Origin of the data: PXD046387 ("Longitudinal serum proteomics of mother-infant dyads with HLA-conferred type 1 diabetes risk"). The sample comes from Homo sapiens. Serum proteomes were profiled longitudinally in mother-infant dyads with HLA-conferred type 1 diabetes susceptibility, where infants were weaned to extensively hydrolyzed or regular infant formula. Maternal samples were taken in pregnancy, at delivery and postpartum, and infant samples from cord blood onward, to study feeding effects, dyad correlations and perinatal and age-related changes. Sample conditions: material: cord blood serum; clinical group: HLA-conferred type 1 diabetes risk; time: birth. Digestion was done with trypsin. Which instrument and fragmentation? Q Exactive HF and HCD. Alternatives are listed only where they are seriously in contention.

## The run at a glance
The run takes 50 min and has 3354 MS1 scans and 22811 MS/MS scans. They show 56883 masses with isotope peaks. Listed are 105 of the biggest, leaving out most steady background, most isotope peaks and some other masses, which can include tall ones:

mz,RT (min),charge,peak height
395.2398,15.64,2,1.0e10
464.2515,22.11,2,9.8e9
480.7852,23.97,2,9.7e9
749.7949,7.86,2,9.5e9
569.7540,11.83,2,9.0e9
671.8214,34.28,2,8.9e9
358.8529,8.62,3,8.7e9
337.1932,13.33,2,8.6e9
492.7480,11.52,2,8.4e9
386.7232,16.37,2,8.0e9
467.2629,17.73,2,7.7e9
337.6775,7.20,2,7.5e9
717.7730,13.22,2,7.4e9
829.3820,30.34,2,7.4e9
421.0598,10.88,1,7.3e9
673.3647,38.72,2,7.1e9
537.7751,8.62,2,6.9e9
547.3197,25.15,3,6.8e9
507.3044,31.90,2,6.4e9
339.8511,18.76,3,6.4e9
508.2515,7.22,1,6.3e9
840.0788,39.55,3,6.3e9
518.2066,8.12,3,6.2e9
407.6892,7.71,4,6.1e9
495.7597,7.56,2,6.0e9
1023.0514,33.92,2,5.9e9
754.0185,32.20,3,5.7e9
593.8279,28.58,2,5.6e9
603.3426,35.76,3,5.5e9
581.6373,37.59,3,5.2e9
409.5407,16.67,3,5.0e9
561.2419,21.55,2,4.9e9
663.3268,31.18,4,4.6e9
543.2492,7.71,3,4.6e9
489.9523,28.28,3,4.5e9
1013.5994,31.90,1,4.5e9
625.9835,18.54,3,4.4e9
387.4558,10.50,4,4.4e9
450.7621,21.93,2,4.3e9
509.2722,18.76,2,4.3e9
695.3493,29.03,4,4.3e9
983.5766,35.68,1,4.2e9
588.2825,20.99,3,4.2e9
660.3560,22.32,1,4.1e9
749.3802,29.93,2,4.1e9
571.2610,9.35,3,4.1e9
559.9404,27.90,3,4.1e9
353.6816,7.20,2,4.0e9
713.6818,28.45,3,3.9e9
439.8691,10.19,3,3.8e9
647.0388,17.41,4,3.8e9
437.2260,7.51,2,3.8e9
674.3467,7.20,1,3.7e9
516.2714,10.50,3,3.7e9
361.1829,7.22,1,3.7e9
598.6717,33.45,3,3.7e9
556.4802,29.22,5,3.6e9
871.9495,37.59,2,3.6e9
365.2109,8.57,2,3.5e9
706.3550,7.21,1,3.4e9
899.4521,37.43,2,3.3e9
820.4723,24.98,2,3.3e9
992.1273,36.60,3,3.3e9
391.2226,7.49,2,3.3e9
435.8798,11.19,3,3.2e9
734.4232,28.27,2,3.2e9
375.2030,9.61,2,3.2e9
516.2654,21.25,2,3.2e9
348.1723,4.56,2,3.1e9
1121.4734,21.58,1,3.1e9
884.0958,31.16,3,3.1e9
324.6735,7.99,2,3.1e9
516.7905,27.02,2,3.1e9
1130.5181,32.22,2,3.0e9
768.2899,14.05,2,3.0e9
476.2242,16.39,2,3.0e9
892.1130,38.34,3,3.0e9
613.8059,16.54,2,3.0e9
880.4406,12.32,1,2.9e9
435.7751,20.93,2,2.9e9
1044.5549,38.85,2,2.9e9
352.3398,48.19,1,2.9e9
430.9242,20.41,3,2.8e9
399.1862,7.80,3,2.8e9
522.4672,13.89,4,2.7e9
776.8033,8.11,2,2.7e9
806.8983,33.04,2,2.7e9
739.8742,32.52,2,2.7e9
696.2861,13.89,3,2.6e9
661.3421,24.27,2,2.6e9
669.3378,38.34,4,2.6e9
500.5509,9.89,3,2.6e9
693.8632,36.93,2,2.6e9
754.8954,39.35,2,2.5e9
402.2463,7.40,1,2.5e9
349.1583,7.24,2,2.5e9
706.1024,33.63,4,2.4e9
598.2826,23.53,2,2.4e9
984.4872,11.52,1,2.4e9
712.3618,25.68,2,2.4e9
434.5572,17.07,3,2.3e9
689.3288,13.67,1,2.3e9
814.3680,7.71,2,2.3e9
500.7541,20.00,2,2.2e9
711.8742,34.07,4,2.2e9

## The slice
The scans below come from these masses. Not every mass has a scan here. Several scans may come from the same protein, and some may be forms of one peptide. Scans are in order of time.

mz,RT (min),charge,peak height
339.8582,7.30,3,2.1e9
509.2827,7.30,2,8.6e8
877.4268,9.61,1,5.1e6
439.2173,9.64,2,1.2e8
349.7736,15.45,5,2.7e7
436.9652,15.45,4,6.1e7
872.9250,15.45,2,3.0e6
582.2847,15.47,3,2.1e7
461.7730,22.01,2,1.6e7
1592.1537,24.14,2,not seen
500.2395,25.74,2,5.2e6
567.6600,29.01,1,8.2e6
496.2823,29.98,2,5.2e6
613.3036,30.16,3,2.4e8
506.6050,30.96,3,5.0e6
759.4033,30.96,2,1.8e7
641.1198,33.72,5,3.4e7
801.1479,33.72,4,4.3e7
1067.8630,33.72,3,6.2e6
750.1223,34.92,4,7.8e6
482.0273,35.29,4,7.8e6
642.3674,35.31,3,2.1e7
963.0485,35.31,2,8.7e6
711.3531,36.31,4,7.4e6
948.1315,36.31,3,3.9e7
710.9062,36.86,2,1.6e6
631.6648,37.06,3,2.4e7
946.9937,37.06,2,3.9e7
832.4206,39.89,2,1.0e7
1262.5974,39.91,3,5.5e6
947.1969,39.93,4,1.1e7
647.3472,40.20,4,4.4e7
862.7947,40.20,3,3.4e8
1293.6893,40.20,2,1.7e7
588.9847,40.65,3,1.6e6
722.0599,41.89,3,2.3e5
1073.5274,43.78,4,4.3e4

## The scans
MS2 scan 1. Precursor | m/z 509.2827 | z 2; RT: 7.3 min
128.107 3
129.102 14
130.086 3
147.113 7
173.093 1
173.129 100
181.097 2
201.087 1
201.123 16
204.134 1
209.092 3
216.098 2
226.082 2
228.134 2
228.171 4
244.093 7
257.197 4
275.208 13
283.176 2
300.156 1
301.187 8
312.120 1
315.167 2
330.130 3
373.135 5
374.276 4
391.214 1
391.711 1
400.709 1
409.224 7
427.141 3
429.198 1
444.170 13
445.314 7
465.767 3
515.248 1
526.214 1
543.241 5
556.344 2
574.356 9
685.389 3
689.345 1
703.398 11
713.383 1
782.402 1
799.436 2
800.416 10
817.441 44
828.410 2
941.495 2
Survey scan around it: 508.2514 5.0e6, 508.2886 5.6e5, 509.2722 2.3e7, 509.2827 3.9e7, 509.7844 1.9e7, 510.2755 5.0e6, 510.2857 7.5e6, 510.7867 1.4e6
Peak identities: 147.113 [y1], 275.208 [y2], 374.276 [y3], 445.314 [y4], 574.356 [y5], 703.398 [y6], 817.441 [y7], 409.224 [y7 2+], 465.767 [y8 2+], 201.123 [b2], 315.167 [b3], 129.102 [y1-H2O], 130.086 [y1-NH3], 257.197 [y2-H2O], 556.344 [y5-H2O], 685.389 [y6-H2O], 799.436 [y7-H2O], 800.416 [y7-NH3], 400.709 [y7-NH3 2+], 173.129 [a2], 173.093 [internal EA-CO], 201.087 [internal EA], 216.098 [internal NE-CO], 226.082 [internal NE-H2O], 228.134 [internal LN], 228.171 [internal VK], 244.093 [internal NE], 300.156 [internal EAV], 312.120 [internal EEA-H2O], 330.130 [internal EEA], 373.135 [internal NEE], 429.198 [internal EEAV], 444.170 [internal NEEA]
Proposed peptide: SLNEEAVKK
ID confidence: 99%

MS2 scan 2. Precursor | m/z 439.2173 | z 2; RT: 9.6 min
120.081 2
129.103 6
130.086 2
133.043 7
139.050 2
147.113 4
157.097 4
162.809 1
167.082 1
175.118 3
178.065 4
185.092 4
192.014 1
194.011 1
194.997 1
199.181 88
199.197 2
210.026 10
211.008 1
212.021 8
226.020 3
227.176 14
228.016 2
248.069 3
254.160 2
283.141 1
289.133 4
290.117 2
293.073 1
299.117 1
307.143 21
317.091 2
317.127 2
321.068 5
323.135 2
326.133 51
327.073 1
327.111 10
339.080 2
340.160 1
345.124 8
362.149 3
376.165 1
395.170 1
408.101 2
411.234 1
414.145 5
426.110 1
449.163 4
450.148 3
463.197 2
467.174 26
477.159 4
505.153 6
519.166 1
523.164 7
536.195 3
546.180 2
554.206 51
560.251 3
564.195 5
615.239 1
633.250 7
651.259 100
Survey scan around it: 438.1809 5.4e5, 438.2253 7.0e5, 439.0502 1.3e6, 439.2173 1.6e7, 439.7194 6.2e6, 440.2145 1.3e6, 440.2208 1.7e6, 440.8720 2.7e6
Peak identities: 147.113 [y1], 307.143 [y2], 467.174 [y3], 554.206 [y4], 651.259 [y5], 326.133 [y5 2+], 227.176 [b2], 129.103 [y1-H2O], 130.086 [y1-NH3], 289.133 [y2-H2O], 290.117 [y2-NH3], 449.163 [y3-H2O], 450.148 [y3-NH3], 536.195 [y4-H2O], 633.250 [y5-H2O], 317.127 [y5-H2O 2+], 199.181 [a2], 157.097 [internal PS-CO], 167.082 [internal PS-H2O], 185.092 [internal PS], 248.069 [internal SC(+57.02)], 293.073 [internal C(+57.02)C(+57.02)-CO], 321.068 [internal C(+57.02)C(+57.02)], 327.111 [internal PSC(+57.02)-H2O], 345.124 [internal PSC(+57.02)], 408.101 [internal SC(+57.02)C(+57.02)], 505.153 [internal PSC(+57.02)C(+57.02)], 133.043 [Imm-C(cam)]
Proposed peptide: IIPSC(+57.02)C(+57.02)K
ID confidence: 99%

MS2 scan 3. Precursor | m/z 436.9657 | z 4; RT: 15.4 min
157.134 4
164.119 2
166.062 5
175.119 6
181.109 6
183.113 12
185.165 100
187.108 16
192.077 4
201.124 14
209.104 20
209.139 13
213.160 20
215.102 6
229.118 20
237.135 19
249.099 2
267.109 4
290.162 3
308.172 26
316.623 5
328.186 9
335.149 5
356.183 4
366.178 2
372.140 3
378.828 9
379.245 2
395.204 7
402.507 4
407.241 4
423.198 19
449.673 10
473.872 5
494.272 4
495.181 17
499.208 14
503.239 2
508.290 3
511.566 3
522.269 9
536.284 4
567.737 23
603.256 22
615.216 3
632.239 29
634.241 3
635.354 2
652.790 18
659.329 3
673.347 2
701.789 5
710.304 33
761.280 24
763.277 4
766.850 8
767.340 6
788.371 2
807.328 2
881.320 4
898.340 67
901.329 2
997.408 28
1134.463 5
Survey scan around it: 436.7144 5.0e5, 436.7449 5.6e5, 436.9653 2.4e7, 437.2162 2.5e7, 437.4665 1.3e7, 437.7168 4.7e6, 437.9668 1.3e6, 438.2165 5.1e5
Peak identities: 175.119 [y1], 335.149 [y2], 495.181 [y3], 632.239 [y4], 316.623 [y4 2+], 761.280 [y5], 898.340 [y6], 449.673 [y6 2+], 997.408 [y7], 499.208 [y7 2+], 1134.463 [y8], 567.737 [y8 2+], 378.828 [y8 3+], 603.256 [y9 2+], 402.507 [y9 3+], 652.790 [y10 2+], 710.304 [y11 2+], 473.872 [y11 3+], 766.850 [y12 2+], 511.566 [y12 3+], 213.160 [b2], 615.216 [y4-NH3], 372.140 [y5-H2O 2+], 881.320 [y6-NH3], 701.789 [y11-NH3 2+], 185.165 [a2], 181.109 [internal AH-CO], 187.108 [internal DV-CO], 201.124 [internal LD-CO], 209.104 [internal AH], 209.139 [internal HV-CO], 215.102 [internal DV], 229.118 [internal LD], 237.135 [internal HV], 249.099 [internal HE-H2O], 267.109 [internal HE], 308.172 [internal VAH], 328.186 [internal VLD], 366.178 [internal VHE], 407.241 [internal VAHV], 423.198 [internal DVAH], 503.239 [internal HVHE]
Proposed peptide: LVLDVAHVHEHC(+57.02)C(+57.02)R
ID confidence: 99%

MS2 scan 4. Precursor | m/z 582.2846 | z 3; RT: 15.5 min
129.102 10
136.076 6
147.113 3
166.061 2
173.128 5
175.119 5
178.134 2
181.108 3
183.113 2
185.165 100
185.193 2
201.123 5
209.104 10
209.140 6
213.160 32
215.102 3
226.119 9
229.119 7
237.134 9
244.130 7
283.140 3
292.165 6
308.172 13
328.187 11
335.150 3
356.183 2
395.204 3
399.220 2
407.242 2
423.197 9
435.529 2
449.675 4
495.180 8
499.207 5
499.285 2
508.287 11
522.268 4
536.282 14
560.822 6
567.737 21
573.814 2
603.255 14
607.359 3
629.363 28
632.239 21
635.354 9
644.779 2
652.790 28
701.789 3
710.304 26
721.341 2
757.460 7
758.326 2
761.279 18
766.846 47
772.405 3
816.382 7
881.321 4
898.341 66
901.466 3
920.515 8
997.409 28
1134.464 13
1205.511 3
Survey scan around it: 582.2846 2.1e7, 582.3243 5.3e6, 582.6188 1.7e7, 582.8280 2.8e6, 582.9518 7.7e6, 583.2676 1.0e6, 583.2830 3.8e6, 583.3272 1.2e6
Same neutral mass as scan 3, in a different charge state and at about the same time. Recurring here: scan 3's y7, y7 2+, y8, y8 2+, y9 2+, y10 2+, y11 2+ and y12 2+.
Peak identities: 175.119 [y1], 335.150 [y2], 495.180 [y3], 632.239 [y4], 761.279 [y5], 898.341 [y6], 449.675 [y6 2+], 997.409 [y7], 499.207 [y7 2+], 1134.464 [y8], 567.737 [y8 2+], 1205.511 [y9], 603.255 [y9 2+], 652.790 [y10 2+], 710.304 [y11 2+], 766.846 [y12 2+], 816.382 [y13 2+], 213.160 [b2], 881.321 [y6-NH3], 701.789 [y11-NH3 2+], 758.326 [y12-NH3 2+], 185.165 [a2], 181.108 [internal AH-CO], 201.123 [internal LD-CO], 209.104 [internal AH], 209.140 [internal HV-CO], 215.102 [internal DV], 229.119 [internal LD], 237.134 [internal HV], 308.172 [internal VAH], 328.187 [internal VLD], 407.242 [internal VAHV], 423.197 [internal DVAH]
Proposed peptide: LVLDVAHVHEHC(+57.02)C(+57.02)R
ID confidence: 99%

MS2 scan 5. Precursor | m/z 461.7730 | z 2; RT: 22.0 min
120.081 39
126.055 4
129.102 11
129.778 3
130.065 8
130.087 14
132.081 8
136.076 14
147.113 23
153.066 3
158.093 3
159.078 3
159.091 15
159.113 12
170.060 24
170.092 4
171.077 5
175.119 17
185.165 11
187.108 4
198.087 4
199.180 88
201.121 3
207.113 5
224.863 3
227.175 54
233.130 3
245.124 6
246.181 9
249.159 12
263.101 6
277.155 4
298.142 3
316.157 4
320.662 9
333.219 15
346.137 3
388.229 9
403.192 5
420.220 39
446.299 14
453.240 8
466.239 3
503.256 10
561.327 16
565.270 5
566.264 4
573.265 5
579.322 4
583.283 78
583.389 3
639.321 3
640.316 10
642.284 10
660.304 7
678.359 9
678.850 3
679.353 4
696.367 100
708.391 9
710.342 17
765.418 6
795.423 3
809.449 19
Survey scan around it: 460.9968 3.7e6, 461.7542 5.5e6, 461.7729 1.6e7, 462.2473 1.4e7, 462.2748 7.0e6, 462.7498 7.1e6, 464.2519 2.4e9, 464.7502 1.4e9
Peak identities: 147.113 [y1], 583.283 [y4], 696.367 [y5], 809.449 [y6], 227.175 [b2], 129.102 [y1-H2O], 130.087 [y1-NH3], 565.270 [y4-H2O], 566.264 [y4-NH3], 678.359 [y5-H2O], 199.180 [a2], 201.121 [internal LS], 120.081 [Imm-F], 159.091 [Imm-W]
Proposed peptide: LLLSFW(+15.99)K
ID confidence: 60%

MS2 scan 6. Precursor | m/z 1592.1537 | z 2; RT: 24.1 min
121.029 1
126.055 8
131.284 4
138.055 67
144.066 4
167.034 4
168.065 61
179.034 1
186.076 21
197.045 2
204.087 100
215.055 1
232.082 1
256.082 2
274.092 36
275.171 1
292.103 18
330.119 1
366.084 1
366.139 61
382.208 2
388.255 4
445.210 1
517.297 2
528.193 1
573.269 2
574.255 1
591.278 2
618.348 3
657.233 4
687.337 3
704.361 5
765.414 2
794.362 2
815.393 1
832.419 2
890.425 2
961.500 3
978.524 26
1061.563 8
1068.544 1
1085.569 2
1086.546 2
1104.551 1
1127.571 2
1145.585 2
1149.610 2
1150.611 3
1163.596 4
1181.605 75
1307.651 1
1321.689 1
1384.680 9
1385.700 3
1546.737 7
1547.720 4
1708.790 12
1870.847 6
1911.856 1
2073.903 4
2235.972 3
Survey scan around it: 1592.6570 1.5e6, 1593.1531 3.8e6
Peak identities: 275.171 [y2], 388.255 [y3], 517.297 [y4], 618.348 [y5], 765.414 [y6], 591.278 [b5], 704.361 [b6], 832.419 [b7], 445.210 [b4-NH3], 573.269 [b5-H2O], 574.255 [b5-NH3], 687.337 [b6-NH3], 815.393 [b7-NH3], 138.055 [ox HexNAc fragment], 144.066 [ox HexNAc fragment], 168.065 [ox HexNAc-2H2O], 186.076 [ox HexNAc-H2O], 204.087 [ox HexNAc], 274.092 [ox NeuAc-H2O], 292.103 [ox NeuAc], 366.139 [ox HexHexNAc], 528.193 [ox Hex2HexNAc], 657.233 [ox HexHexNAcNeuAc], 978.524 [Y0], 1181.605 [Y1], 1384.680 [Y2], 1546.737 [Y3], 1708.790 [Y4], 1870.847 [Y5]
Proposed peptide: VN(+2204.77)FTEIQK
ID confidence: 90%

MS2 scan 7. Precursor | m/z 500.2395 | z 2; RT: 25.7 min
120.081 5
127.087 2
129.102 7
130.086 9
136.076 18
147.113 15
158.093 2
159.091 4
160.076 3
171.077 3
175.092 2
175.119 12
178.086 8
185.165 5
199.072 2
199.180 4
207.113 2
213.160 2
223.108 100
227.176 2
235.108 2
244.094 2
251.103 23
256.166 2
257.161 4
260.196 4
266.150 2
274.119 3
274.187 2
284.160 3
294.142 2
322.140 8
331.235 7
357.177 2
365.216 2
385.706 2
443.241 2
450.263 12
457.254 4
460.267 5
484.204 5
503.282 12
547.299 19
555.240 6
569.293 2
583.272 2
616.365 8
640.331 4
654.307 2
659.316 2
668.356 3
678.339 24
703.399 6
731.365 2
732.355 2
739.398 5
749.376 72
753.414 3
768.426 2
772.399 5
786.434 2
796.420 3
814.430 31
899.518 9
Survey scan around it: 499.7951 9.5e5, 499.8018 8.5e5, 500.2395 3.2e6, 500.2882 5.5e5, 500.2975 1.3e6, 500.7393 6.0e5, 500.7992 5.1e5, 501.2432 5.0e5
Peak identities: 175.119 [y1], 274.187 [y2], 460.267 [y3], 547.299 [y4], 678.339 [y5], 749.376 [y6], 251.103 [b2], 322.140 [b3], 158.093 [y1-NH3], 257.161 [y2-NH3], 443.241 [y3-NH3], 731.365 [y6-H2O], 732.355 [y6-NH3], 223.108 [a2], 294.142 [a3], 207.113 [internal YA-CO], 235.108 [internal YA], 274.119 [internal SW], 136.076 [Imm-Y], 159.091 [Imm-W]
Proposed peptide: SYAMSWVR
ID confidence: 99%

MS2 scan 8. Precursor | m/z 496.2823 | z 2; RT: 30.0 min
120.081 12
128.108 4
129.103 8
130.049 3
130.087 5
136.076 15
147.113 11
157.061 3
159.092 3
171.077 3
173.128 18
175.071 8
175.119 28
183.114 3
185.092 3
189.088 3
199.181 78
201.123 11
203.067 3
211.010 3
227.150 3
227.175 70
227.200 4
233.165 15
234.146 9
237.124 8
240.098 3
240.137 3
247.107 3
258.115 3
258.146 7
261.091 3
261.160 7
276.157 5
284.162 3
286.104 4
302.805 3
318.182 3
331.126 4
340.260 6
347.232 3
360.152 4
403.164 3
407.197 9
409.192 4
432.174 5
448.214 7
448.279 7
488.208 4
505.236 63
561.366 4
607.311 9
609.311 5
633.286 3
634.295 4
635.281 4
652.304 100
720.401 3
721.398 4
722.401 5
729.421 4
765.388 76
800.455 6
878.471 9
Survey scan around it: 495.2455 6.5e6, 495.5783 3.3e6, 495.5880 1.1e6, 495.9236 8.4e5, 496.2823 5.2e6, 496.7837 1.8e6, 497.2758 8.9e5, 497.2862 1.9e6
Peak identities: 147.113 [y1], 276.157 [y2], 652.304 [y5], 765.388 [y6], 878.471 [y7], 227.175 [b2], 340.260 [b3], 129.103 [y1-H2O], 130.087 [y1-NH3], 258.146 [y2-H2O], 634.295 [y5-H2O], 635.281 [y5-NH3], 199.181 [a2]
Proposed peptide: LILE(-18.01)HQEK
ID confidence: 55%
Runners-up: LILEHQE(-18.01)K [30%]

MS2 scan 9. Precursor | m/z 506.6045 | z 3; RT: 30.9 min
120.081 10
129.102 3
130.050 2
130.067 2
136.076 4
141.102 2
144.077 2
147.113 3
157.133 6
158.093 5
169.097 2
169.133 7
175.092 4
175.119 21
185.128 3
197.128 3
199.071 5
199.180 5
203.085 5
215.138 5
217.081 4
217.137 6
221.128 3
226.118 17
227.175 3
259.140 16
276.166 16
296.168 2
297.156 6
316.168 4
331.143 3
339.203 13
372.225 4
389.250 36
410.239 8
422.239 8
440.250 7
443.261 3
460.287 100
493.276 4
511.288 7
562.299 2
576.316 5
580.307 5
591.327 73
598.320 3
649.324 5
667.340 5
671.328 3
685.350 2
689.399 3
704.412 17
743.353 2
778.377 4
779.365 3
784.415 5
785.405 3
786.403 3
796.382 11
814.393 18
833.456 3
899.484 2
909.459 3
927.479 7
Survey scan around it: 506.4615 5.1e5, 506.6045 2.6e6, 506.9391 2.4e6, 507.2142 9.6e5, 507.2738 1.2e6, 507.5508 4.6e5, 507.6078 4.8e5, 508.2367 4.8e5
Peak identities: 175.119 [y1], 276.166 [y2], 389.250 [y3], 460.287 [y4], 591.327 [y5], 296.168 [y5 2+], 704.412 [y6], 833.456 [y7], 169.097 [b2], 297.156 [b3], 410.239 [b4], 511.288 [b5], 598.320 [b6], 685.350 [b7], 814.393 [b8], 927.479 [b9], 158.093 [y1-NH3], 259.140 [y2-NH3], 372.225 [y3-NH3], 443.261 [y4-NH3], 493.276 [b5-H2O], 580.307 [b6-H2O], 667.340 [b7-H2O], 796.382 [b8-H2O], 909.459 [b9-H2O], 141.102 [a2], 786.403 [a8], 899.484 [a9], 157.133 [internal AI-CO], 175.092 [internal MA-CO], 185.128 [internal AI], 197.128 [internal LT-H2O], 199.071 [internal SE-H2O], 203.085 [internal MA], 215.138 [internal LT], 217.081 [internal SE], 226.118 [internal PQ], 316.168 [internal LMA], 339.203 [internal PQL], 440.250 [internal PQLT]
Proposed peptide: APQLTSSELMAITR
ID confidence: 99%

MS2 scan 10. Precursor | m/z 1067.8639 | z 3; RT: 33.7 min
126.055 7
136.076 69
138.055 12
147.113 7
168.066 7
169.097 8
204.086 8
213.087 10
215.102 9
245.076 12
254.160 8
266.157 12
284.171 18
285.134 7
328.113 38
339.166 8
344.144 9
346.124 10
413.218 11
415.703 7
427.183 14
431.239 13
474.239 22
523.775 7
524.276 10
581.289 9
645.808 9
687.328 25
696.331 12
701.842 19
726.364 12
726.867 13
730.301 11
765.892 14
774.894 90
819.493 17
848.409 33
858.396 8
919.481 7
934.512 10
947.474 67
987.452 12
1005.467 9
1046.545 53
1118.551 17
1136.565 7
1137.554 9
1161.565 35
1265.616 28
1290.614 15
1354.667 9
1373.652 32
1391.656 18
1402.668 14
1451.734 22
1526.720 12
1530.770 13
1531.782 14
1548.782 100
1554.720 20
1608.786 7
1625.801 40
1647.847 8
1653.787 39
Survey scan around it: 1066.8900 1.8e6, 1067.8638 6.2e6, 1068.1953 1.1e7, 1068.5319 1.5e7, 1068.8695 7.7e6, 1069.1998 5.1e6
Peak identities: 147.113 [y1], 284.171 [y2], 431.239 [y3], 819.493 [y6], 934.512 [y7], 1136.565 [y9], 1354.667 [y11], 1451.734 [y12], 726.364 [y12 2+], 1548.782 [y13], 774.894 [y13 2+], 1647.847 [y14], 254.160 [b2], 848.409 [b7], 947.474 [b8], 474.239 [b8 2+], 1046.545 [b9], 523.775 [b9 2+], 1161.565 [b10], 581.289 [b10 2+], 1290.614 [b11], 645.808 [b11 2+], 1391.656 [b12], 696.331 [b12 2+], 1554.720 [b13], 1653.787 [b14], 1118.551 [y9-H2O], 1265.616 [y10-H2O], 1530.770 [y13-H2O], 765.892 [y13-H2O 2+], 415.703 [b7-H2O 2+], 1373.652 [b12-H2O], 687.328 [b12-H2O 2+], 919.481 [a8], 1526.720 [a13], 1625.801 [a14], 169.097 [internal PA], 215.102 [internal VD], 245.076 [internal DE], 285.134 [internal FH], 328.113 [internal DET-H2O], 344.144 [internal VDE], 346.124 [internal DET], 413.218 [internal PPAF], 136.076 [Imm-Y], 726.867 [y12 2+ 13C], 1531.782 [y13-H2O 13C]
Proposed peptide: RPC(+57.02)FSSLVVDETYVPPAFSDDKFIFHK
ID confidence: 99%

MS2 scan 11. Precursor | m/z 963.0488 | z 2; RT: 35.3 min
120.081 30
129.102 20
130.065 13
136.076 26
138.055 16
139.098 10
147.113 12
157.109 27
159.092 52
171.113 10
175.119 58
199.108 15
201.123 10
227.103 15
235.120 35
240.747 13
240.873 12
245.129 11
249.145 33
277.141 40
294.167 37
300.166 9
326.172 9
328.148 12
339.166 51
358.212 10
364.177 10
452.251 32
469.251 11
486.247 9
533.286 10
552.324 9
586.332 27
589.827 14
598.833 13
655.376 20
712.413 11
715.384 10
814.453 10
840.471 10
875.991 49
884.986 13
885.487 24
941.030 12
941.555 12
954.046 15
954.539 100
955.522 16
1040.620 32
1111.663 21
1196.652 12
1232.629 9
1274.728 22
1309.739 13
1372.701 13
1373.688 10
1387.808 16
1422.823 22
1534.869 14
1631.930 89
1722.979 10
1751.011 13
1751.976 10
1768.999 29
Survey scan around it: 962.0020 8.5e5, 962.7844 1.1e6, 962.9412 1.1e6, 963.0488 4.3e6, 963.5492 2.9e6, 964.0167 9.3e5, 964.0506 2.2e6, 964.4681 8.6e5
Peak identities: 175.119 [y1], 1040.620 [y9], 1111.663 [y10], 1274.728 [y11], 1387.808 [y12], 1534.869 [y13], 1631.930 [y14], 1768.999 [y15], 884.986 [y15 2+], 294.167 [b2], 885.487 [b7], 1196.652 [b10], 598.833 [b10 2+], 1309.739 [b11], 655.376 [b11 2+], 1422.823 [b12], 840.471 [b14 2+], 875.991 [b15 2+], 157.109 [y1-H2O], 300.166 [y3-NH3], 486.247 [y4-NH3], 712.413 [y6-NH3], 1751.976 [y15-NH3], 277.141 [b2-NH3], 533.286 [b9-H2O 2+], 589.827 [b10-H2O 2+], 954.046 [parent-H2O 2+], 954.539 [parent-NH3 2+], 171.113 [internal PT-CO], 199.108 [internal PT], 235.120 [internal HP], 245.129 [internal PF], 358.212 [internal PFL], 120.081 [Imm-F], 136.076 [Imm-Y], 159.092 [Imm-W]
Proposed peptide: RHPFLYAPTILLWAAR
ID confidence: 99%

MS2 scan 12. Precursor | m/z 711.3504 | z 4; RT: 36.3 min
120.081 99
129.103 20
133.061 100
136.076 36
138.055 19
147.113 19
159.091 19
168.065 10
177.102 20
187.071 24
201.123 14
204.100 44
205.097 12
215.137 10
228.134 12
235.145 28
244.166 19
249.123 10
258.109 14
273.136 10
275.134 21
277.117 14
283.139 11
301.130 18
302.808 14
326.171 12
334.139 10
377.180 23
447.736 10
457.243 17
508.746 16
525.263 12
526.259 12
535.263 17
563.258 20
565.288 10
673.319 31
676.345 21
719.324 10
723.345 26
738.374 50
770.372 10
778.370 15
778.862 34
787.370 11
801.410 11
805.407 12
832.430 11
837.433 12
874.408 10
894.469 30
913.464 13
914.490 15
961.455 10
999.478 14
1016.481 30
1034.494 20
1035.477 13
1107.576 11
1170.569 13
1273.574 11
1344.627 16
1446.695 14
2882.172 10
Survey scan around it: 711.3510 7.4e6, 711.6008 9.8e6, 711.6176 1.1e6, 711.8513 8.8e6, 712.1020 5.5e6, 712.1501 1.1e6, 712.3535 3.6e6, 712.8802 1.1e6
Peak identities: 147.113 [y1], 457.243 [y3], 673.319 [y5], 801.410 [y6], 914.490 [y7], 1273.574 [y10], 1344.627 [y11], 723.345 [y12 2+], 787.370 [y13 2+], 738.374 [b7], 837.433 [b8], 894.469 [b9], 1170.569 [b11], 129.103 [y1-H2O], 778.370 [y13-H2O 2+], 778.862 [y13-NH3 2+], 283.139 [internal PAN], 334.139 [internal GFE], 525.263 [internal PANLE], 120.081 [Imm-F], 136.076 [Imm-Y]
Proposed peptide: VPANLENVGFEVQTAEDDLKTDFYK
ID confidence: 99%

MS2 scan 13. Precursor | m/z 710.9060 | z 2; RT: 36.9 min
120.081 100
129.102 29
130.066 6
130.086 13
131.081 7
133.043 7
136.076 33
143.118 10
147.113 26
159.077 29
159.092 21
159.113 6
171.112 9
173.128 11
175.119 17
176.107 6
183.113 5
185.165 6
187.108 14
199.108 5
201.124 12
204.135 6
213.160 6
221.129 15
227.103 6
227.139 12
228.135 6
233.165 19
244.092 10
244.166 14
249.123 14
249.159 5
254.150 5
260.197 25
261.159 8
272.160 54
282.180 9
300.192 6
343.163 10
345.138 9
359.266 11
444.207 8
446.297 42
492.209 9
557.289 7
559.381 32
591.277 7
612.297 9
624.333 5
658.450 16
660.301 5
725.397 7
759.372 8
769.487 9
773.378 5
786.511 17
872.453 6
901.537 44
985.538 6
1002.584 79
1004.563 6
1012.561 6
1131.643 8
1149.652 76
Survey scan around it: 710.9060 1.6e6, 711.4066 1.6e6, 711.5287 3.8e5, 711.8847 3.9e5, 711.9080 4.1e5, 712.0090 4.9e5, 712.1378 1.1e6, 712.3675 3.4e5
Peak identities: 147.113 [y1], 260.197 [y2], 359.266 [y3], 446.297 [y4], 559.381 [y5], 658.450 [y6], 786.511 [y7], 901.537 [y8], 1002.584 [y9], 1149.652 [y10], 159.077 [b2], 272.160 [b3], 129.102 [y1-H2O], 130.086 [y1-NH3], 769.487 [y7-NH3], 1131.643 [y10-H2O], 254.150 [b3-H2O], 131.081 [a2], 244.166 [a3], 143.118 [internal GI-CO], 159.113 [internal SV-CO], 171.112 [internal GI], 173.128 [internal LS-CO], 183.113 [internal LS-H2O], 185.165 [internal VL-CO], 187.108 [internal SV], 201.124 [internal LS], 213.160 [internal VL], 221.129 [internal FT-CO], 228.135 [internal QV], 233.165 [internal IF-CO], 244.092 [internal DQ], 249.123 [internal FT], 261.159 [internal IF], 282.180 [internal VLS-H2O], 300.192 [internal VLS], 343.163 [internal DQV], 345.138 [internal TDQ], 444.207 [internal TDQV], 492.209 [internal FTDQ], 120.081 [Imm-F]
Proposed peptide: TGIFTDQVLSVLK
ID confidence: 99%

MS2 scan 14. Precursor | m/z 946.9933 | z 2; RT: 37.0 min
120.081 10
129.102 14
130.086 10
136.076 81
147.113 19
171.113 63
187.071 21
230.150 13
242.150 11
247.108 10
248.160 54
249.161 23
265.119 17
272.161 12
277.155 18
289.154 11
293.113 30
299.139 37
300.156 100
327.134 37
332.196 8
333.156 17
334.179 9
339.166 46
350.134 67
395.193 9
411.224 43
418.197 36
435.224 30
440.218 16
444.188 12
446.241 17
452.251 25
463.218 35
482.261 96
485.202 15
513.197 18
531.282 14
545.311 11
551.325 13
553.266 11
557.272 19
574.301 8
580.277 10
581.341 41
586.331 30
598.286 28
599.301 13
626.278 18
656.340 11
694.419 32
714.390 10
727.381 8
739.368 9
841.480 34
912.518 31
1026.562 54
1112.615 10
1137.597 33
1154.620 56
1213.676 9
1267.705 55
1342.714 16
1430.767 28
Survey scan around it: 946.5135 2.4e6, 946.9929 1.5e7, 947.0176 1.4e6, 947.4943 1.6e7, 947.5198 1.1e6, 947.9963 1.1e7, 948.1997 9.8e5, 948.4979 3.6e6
Peak identities: 147.113 [y1], 248.160 [y2], 411.224 [y3], 482.261 [y4], 694.419 [y6], 841.480 [y7], 912.518 [y8], 1026.562 [y9], 1154.620 [y10], 1267.705 [y11], 1430.767 [y12], 171.113 [b2], 300.156 [b3], 463.218 [b4], 626.278 [b5], 739.368 [b6], 129.102 [y1-H2O], 130.086 [y1-NH3], 230.150 [y2-H2O], 1137.597 [y10-NH3], 272.161 [a3], 435.224 [a4], 598.286 [a5], 187.071 [internal GE], 242.150 [internal LQ], 247.108 [internal YT-H2O], 249.161 [internal YL-CO], 265.119 [internal YT], 277.155 [internal YL], 293.113 [internal EY], 299.139 [internal YY-CO], 327.134 [internal YY], 332.196 [internal AFL], 333.156 [internal NAF], 334.179 [internal VAY], 350.134 [internal GEY], 440.218 [internal YYL], 446.241 [internal NAFL], 513.197 [internal GEYY], 120.081 [Imm-F], 136.076 [Imm-Y]
Proposed peptide: LGEYYLQNAFLVAYTK
ID confidence: 99%

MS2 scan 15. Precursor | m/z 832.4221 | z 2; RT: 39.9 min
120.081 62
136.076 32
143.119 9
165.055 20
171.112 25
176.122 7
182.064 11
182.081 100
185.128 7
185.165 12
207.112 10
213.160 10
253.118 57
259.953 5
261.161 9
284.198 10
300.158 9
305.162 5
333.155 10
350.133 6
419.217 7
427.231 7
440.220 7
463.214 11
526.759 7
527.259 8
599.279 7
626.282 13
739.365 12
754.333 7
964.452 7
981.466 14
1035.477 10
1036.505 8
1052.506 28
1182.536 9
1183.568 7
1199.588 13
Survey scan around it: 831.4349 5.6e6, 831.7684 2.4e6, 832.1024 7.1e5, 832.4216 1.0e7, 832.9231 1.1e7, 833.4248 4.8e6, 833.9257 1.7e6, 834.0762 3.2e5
Compared with scan 14, this peptide measures about 229.14 Da lighter. The peaks in common include scan 14's b2, b3, b4, b5 and b6. Moved by the same mass: scan 14's y3 to 182.081 (y1 here), y4 to 253.118 (y2 here).
Peak identities: 182.081 [y1], 253.118 [y2], 171.112 [b2], 300.158 [b3], 463.214 [b4], 626.282 [b5], 739.365 [b6], 981.466 [b8], 1052.506 [b9], 1035.477 [b9-NH3], 1182.536 [b10-NH3], 143.119 [a2], 185.165 [internal LV-CO], 213.160 [internal LV], 261.161 [internal FL], 284.198 [internal LVA], 333.155 [internal NAF], 350.133 [internal GEY], 427.231 [internal LQNA], 440.220 [internal YYL], 120.081 [Imm-F], 136.076 [Imm-Y]
Proposed peptide: LGEYYLQNAFLVAY
ID confidence: 99%

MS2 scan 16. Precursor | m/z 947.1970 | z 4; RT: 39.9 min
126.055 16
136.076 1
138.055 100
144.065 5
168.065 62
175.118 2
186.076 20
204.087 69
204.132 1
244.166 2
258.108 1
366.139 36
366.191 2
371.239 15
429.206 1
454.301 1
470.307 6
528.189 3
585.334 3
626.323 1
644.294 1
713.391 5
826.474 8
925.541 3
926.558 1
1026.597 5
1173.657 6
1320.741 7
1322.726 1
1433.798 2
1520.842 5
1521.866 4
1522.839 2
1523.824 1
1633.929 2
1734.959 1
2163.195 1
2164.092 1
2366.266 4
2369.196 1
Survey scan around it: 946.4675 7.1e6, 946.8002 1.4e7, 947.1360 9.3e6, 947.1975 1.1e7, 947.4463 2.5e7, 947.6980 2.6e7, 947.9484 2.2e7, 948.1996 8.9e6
Peak identities: 175.118 [y1], 371.239 [y3], 470.307 [y4], 585.334 [y5], 713.391 [y6], 826.474 [y7], 925.541 [y8], 1026.597 [y9], 1173.657 [y10], 1320.741 [y11], 1433.798 [y12], 1520.842 [y13], 1633.929 [y14], 1734.959 [y15], 429.206 [b4], 138.055 [ox HexNAc fragment], 144.065 [ox HexNAc fragment], 168.065 [ox HexNAc-2H2O], 186.076 [ox HexNAc-H2O], 204.087 [ox HexNAc], 366.139 [ox HexHexNAc], 528.189 [ox Hex2HexNAc], 2163.195 [Y0], 2366.266 [Y1]
Proposed peptide: VSN(+1622.58)QTLSLFFTVLQDVPVR
ID confidence: 90%

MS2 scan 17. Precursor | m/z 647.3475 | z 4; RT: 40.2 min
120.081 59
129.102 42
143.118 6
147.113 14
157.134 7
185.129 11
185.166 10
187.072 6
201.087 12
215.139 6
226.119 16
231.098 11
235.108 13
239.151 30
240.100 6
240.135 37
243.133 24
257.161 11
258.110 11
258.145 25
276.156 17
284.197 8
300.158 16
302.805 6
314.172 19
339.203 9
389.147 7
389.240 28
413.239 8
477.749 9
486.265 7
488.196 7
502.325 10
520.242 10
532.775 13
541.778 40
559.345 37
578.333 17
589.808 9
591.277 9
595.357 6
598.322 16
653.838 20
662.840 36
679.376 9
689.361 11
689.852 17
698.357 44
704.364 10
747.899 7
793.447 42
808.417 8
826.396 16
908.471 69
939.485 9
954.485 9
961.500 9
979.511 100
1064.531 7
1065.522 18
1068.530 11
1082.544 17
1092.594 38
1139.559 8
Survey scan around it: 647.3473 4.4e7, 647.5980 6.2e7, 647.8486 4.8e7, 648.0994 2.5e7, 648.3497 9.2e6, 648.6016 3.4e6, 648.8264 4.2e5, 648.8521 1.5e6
Peak identities: 147.113 [y1], 276.156 [y2], 389.240 [y3], 502.325 [y4], 559.345 [y5], 793.447 [y7], 908.471 [y8], 979.511 [y9], 1092.594 [y10], 257.161 [b2], 595.357 [b5], 954.485 [b8], 477.749 [b8 2+], 1082.544 [b9], 541.778 [b9 2+], 598.322 [b10 2+], 662.840 [b11 2+], 698.357 [b12 2+], 747.899 [b13 2+], 129.102 [y1-H2O], 258.145 [y2-H2O], 961.500 [y9-H2O], 239.151 [b2-H2O], 240.135 [b2-NH3], 578.333 [b5-NH3], 679.376 [b6-NH3], 808.417 [b7-NH3], 1064.531 [b9-H2O], 1065.522 [b9-NH3], 532.775 [b9-H2O 2+], 589.808 [b10-NH3 2+], 653.838 [b11-H2O 2+], 689.361 [b12-H2O 2+], 689.852 [b12-NH3 2+], 157.134 [internal IA-CO], 185.129 [internal IA], 187.072 [internal AD], 201.087 [internal EA], 215.139 [internal IT], 226.119 [internal PQ], 231.098 [internal TE], 235.108 [internal FS], 240.100 [internal EQ-H2O], 243.133 [internal LE], 258.110 [internal EQ], 284.197 [internal AVI], 300.158 [internal EAV], 314.172 [internal LEA], 339.203 [internal PQI], 413.239 [internal LEAV], 488.196 [internal TEEQ], 120.081 [Imm-F]
Proposed peptide: QKPQITEEQLEAVIADFSGLLEK
ID confidence: 99%

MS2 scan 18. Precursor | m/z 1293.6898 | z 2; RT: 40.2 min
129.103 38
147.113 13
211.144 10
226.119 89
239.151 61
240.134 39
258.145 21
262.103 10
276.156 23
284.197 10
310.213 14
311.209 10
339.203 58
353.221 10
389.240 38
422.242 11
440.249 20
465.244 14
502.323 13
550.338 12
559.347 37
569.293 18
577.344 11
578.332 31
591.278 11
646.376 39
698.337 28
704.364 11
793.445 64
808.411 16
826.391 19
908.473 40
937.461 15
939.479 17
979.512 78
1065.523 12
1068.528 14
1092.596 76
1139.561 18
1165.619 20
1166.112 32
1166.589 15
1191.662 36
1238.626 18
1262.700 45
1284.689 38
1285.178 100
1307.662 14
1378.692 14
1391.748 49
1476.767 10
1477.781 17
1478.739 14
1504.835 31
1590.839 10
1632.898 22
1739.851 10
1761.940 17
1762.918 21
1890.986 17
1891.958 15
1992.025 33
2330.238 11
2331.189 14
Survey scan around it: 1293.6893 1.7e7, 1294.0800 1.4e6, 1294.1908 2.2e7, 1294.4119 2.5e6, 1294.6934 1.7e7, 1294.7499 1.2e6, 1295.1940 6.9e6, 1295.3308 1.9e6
The same neutral mass as scan 17, in a different charge state and at about the same time. Recurring here: scan 17's y2, y3, y4, y5, y7, y8, y9 and y10.
Peak identities: 147.113 [y1], 276.156 [y2], 389.240 [y3], 502.323 [y4], 559.347 [y5], 646.376 [y6], 793.445 [y7], 908.473 [y8], 979.512 [y9], 1092.596 [y10], 1191.662 [y11], 1262.700 [y12], 1391.748 [y13], 1504.835 [y14], 1632.898 [y15], 1761.940 [y16], 1890.986 [y17], 1992.025 [y18], 2330.238 [y21], 1165.619 [y21 2+], 129.103 [y1-H2O], 258.145 [y2-H2O], 239.151 [b2-H2O], 240.134 [b2-NH3], 465.244 [b4-NH3], 577.344 [b5-H2O], 578.332 [b5-NH3], 808.411 [b7-NH3], 937.461 [b8-NH3], 1065.523 [b9-NH3], 1307.662 [b11-NH3], 1378.692 [b12-NH3], 1476.767 [b13-H2O], 1590.839 [b14-NH3], 1284.689 [parent-H2O 2+], 1285.178 [parent-NH3 2+], 226.119 [internal PQ], 284.197 [internal AVI], 339.203 [internal PQI], 440.249 [internal PQIT], 569.293 [internal PQITE], 698.337 [internal PQITEE], 1166.112 [y21 2+ 13C], 1477.781 [b13-H2O 13C]
Proposed peptide: QKPQITEEQLEAVIADFSGLLEK
ID confidence: 99%

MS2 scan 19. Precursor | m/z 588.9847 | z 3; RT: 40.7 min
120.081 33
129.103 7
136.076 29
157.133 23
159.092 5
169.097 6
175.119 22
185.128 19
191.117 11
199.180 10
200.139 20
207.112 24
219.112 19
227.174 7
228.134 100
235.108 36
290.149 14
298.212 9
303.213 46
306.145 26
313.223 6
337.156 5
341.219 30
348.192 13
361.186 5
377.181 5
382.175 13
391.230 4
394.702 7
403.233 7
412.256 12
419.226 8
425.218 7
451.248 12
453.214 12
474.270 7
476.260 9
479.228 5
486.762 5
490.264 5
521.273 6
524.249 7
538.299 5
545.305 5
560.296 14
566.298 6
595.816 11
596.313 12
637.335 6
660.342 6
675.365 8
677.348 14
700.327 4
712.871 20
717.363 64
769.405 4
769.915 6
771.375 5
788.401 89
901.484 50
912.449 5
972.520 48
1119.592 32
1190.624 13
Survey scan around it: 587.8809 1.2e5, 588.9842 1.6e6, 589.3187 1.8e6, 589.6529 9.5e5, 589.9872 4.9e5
Peak identities: 175.119 [y1], 303.213 [y2], 660.342 [y5], 717.363 [y6], 788.401 [y7], 394.702 [y7 2+], 901.484 [y8], 451.248 [y8 2+], 972.520 [y9], 486.762 [y9 2+], 1119.592 [y10], 560.296 [y10 2+], 1190.624 [y11], 595.816 [y11 2+], 677.348 [y12 2+], 712.871 [y13 2+], 769.405 [y14 2+], 228.134 [b2], 341.219 [b3], 412.256 [b4], 700.327 [y6-NH3], 771.375 [y7-NH3], 200.139 [a2], 313.223 [a3], 157.133 [internal LA-CO], 185.128 [internal LA], 191.117 [internal AF-CO], 199.180 [internal LL-CO], 207.112 [internal AY-CO], 219.112 [internal AF], 227.174 [internal LL], 235.108 [internal AY], 290.149 [internal AFA], 298.212 [internal LLA], 306.145 [internal AYA], 348.192 [internal LAY], 382.175 [internal YAF], 403.233 [internal AFAL], 419.226 [internal LAYA], 453.214 [internal AYAF], 120.081 [Imm-F], 136.076 [Imm-Y], 596.313 [y11 2+ 13C]
Proposed peptide: (+43.01)-ALLAYAFALAGNQDKR
ID confidence: 80%

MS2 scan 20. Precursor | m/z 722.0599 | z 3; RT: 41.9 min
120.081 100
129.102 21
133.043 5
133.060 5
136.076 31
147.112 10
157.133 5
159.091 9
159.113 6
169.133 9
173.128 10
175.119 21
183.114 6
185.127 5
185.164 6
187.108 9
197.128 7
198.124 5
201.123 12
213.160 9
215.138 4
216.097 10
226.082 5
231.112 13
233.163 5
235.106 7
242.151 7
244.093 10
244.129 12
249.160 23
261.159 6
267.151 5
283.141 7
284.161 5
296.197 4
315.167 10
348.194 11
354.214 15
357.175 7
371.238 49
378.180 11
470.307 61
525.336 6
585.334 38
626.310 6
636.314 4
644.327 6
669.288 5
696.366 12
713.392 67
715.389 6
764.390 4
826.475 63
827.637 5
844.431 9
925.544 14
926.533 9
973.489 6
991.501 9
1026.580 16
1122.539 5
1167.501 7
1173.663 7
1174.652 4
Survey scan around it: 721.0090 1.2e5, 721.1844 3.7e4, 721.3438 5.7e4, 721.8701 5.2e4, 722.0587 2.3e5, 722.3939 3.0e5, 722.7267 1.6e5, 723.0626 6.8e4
Peak identities: 175.119 [y1], 371.238 [y3], 470.307 [y4], 585.334 [y5], 713.392 [y6], 826.475 [y7], 925.544 [y8], 1026.580 [y9], 1173.663 [y10], 187.108 [b2], 644.327 [b6], 844.431 [b8], 991.501 [b9], 354.214 [y3-NH3], 284.161 [y5-H2O 2+], 696.366 [y6-NH3], 348.194 [y6-H2O 2+], 283.141 [b3-H2O], 626.310 [b6-H2O], 973.489 [b9-H2O], 159.113 [a2], 169.133 [internal VP-CO], 173.128 [internal LS-CO], 183.114 [internal LS-H2O], 185.164 [internal VL-CO], 197.128 [internal VP], 201.123 [internal LS], 213.160 [internal VL], 215.138 [internal TL], 216.097 [internal NQ(+0.98)-CO], 233.163 [internal LF-CO], 242.151 [internal LQ], 244.093 [internal NQ(+0.98)], 261.159 [internal LF], 296.197 [internal VPV], 357.175 [internal LQD], 120.081 [Imm-F]
Proposed peptide: VSNQ(+0.98)TLSLFFTVLQDVPVR
ID confidence: 65%
Runners-up: VSN(+0.98)QTLSLFFTVLQDVPVR [25%]

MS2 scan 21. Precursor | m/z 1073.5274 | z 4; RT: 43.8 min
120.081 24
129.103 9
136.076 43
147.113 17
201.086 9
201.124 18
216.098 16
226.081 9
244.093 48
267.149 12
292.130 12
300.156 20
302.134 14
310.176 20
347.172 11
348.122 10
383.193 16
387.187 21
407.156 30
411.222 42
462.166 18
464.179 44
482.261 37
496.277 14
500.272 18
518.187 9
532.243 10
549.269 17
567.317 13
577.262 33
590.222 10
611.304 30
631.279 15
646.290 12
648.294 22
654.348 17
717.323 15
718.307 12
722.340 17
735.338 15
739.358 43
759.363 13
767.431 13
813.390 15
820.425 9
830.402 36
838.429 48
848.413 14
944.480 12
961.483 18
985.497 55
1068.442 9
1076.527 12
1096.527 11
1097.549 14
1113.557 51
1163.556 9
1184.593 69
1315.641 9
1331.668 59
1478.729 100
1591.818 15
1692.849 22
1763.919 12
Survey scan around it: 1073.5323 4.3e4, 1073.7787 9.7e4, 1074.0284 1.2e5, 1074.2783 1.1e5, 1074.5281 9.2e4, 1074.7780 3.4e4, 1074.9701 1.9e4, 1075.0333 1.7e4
Peak identities: 147.113 [y1], 310.176 [y2], 411.222 [y3], 482.261 [y4], 611.304 [y5], 739.358 [y6], 838.429 [y7], 985.497 [y8], 1113.557 [y9], 1184.593 [y10], 1331.668 [y11], 1478.729 [y12], 1591.818 [y13], 1692.849 [y14], 244.093 [b2], 407.156 [b3], 464.179 [b4], 577.262 [b5], 648.294 [b6], 735.338 [b7], 848.413 [b8], 1076.527 [b10], 1163.556 [b11], 129.103 [y1-H2O], 722.340 [y6-NH3], 820.425 [y7-H2O], 1096.527 [y9-NH3], 226.081 [b2-H2O], 631.279 [b6-NH3], 717.323 [b7-H2O], 718.307 [b7-NH3], 830.402 [b8-H2O], 944.480 [b9-NH3], 216.098 [a2], 549.269 [a5], 201.086 [internal AE], 201.124 [internal SI], 292.130 [internal YQ], 300.156 [internal LAD], 302.134 [internal TAE], 347.172 [internal FAQ], 387.187 [internal SLAD], 462.166 [internal C(+57.02)TAE], 120.081 [Imm-F], 136.076 [Imm-Y]
Proposed peptide: NEYGIASILDSYQC(+57.02)TAEISLADLATIFFAQFVQEATYK
ID confidence: 99%

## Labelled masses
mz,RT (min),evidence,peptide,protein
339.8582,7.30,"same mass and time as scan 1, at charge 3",SLNEEAVKK,A2M
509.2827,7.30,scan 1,SLNEEAVKK,A2M
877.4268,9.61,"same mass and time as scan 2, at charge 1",IIPSC(+57.02)C(+57.02)K,AFP
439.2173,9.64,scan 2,IIPSC(+57.02)C(+57.02)K,AFP
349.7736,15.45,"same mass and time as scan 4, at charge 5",LVLDVAHVHEHC(+57.02)C(+57.02)R,AFP
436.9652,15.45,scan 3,LVLDVAHVHEHC(+57.02)C(+57.02)R,AFP
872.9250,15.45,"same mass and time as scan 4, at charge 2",LVLDVAHVHEHC(+57.02)C(+57.02)R,AFP
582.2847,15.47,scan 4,LVLDVAHVHEHC(+57.02)C(+57.02)R,AFP
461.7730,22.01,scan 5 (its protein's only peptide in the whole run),LLLSFW(+15.99)K (uncertain),"PLD5, if the peptide is right (rests on one peptide)"
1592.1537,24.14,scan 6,VN(+2204.77)FTEIQK,AFP
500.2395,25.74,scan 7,SYAMSWVR,IGHV3-23
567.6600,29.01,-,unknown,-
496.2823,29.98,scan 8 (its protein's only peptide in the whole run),LILE(-18.01)HQEK (site uncertain),SCLT1 (rests on one peptide)
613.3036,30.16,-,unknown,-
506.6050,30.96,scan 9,APQLTSSELMAITR,AFP
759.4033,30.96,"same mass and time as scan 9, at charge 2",APQLTSSELMAITR,AFP
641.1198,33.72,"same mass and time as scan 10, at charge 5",RPC(+57.02)FSSLVVDETYVPPAFSDDKFIFHK,AFP
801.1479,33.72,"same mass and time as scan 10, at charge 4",RPC(+57.02)FSSLVVDETYVPPAFSDDKFIFHK,AFP
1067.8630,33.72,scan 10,RPC(+57.02)FSSLVVDETYVPPAFSDDKFIFHK,AFP
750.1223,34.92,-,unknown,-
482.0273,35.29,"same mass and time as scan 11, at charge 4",RHPFLYAPTILLWAAR,AFP
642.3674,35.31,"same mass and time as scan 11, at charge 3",RHPFLYAPTILLWAAR,AFP
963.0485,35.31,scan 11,RHPFLYAPTILLWAAR,AFP
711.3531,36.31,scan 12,VPANLENVGFEVQTAEDDLKTDFYK,C6
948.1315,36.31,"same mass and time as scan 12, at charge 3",VPANLENVGFEVQTAEDDLKTDFYK,C6
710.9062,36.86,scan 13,TGIFTDQVLSVLK,APOC2
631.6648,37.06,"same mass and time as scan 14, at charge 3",LGEYYLQNAFLVAYTK,AFP
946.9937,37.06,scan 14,LGEYYLQNAFLVAYTK,AFP
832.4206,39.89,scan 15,LGEYYLQNAFLVAY,AFP
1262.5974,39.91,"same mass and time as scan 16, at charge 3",VSN(+1622.58)QTLSLFFTVLQDVPVR,A2M
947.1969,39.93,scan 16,VSN(+1622.58)QTLSLFFTVLQDVPVR,A2M
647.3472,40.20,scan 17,QKPQITEEQLEAVIADFSGLLEK,AFP
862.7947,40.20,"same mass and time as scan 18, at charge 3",QKPQITEEQLEAVIADFSGLLEK,AFP
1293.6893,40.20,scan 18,QKPQITEEQLEAVIADFSGLLEK,AFP
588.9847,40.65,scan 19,(+43.01)-ALLAYAFALAGNQDKR (uncertain),"A2M, if the peptide is right"
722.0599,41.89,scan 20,VSNQ(+0.98)TLSLFFTVLQDVPVR (site uncertain),A2M
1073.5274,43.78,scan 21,NEYGIASILDSYQC(+57.02)TAEISLADLATIFFAQFVQEATYK,AFP

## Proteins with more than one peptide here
- Scans 1, 16 and 20: 2 peptides of Alpha-2-macroglobulin (A2M, P01023). These scans cover residues 1169-1177 and 1422-1440 of its 1474 residues. Scan 19 may belong here too.
- Scans 2, 3, 4, 6, 9, 10, 11, 14, 15, 17, 18 and 21: 10 peptides of Alpha-fetoprotein (AFP, P02771). These scans cover residues 24-61, 169-184, 188-194, 250-271, 422-437, 439-452, 509-535 and 559-581 of its 609 residues.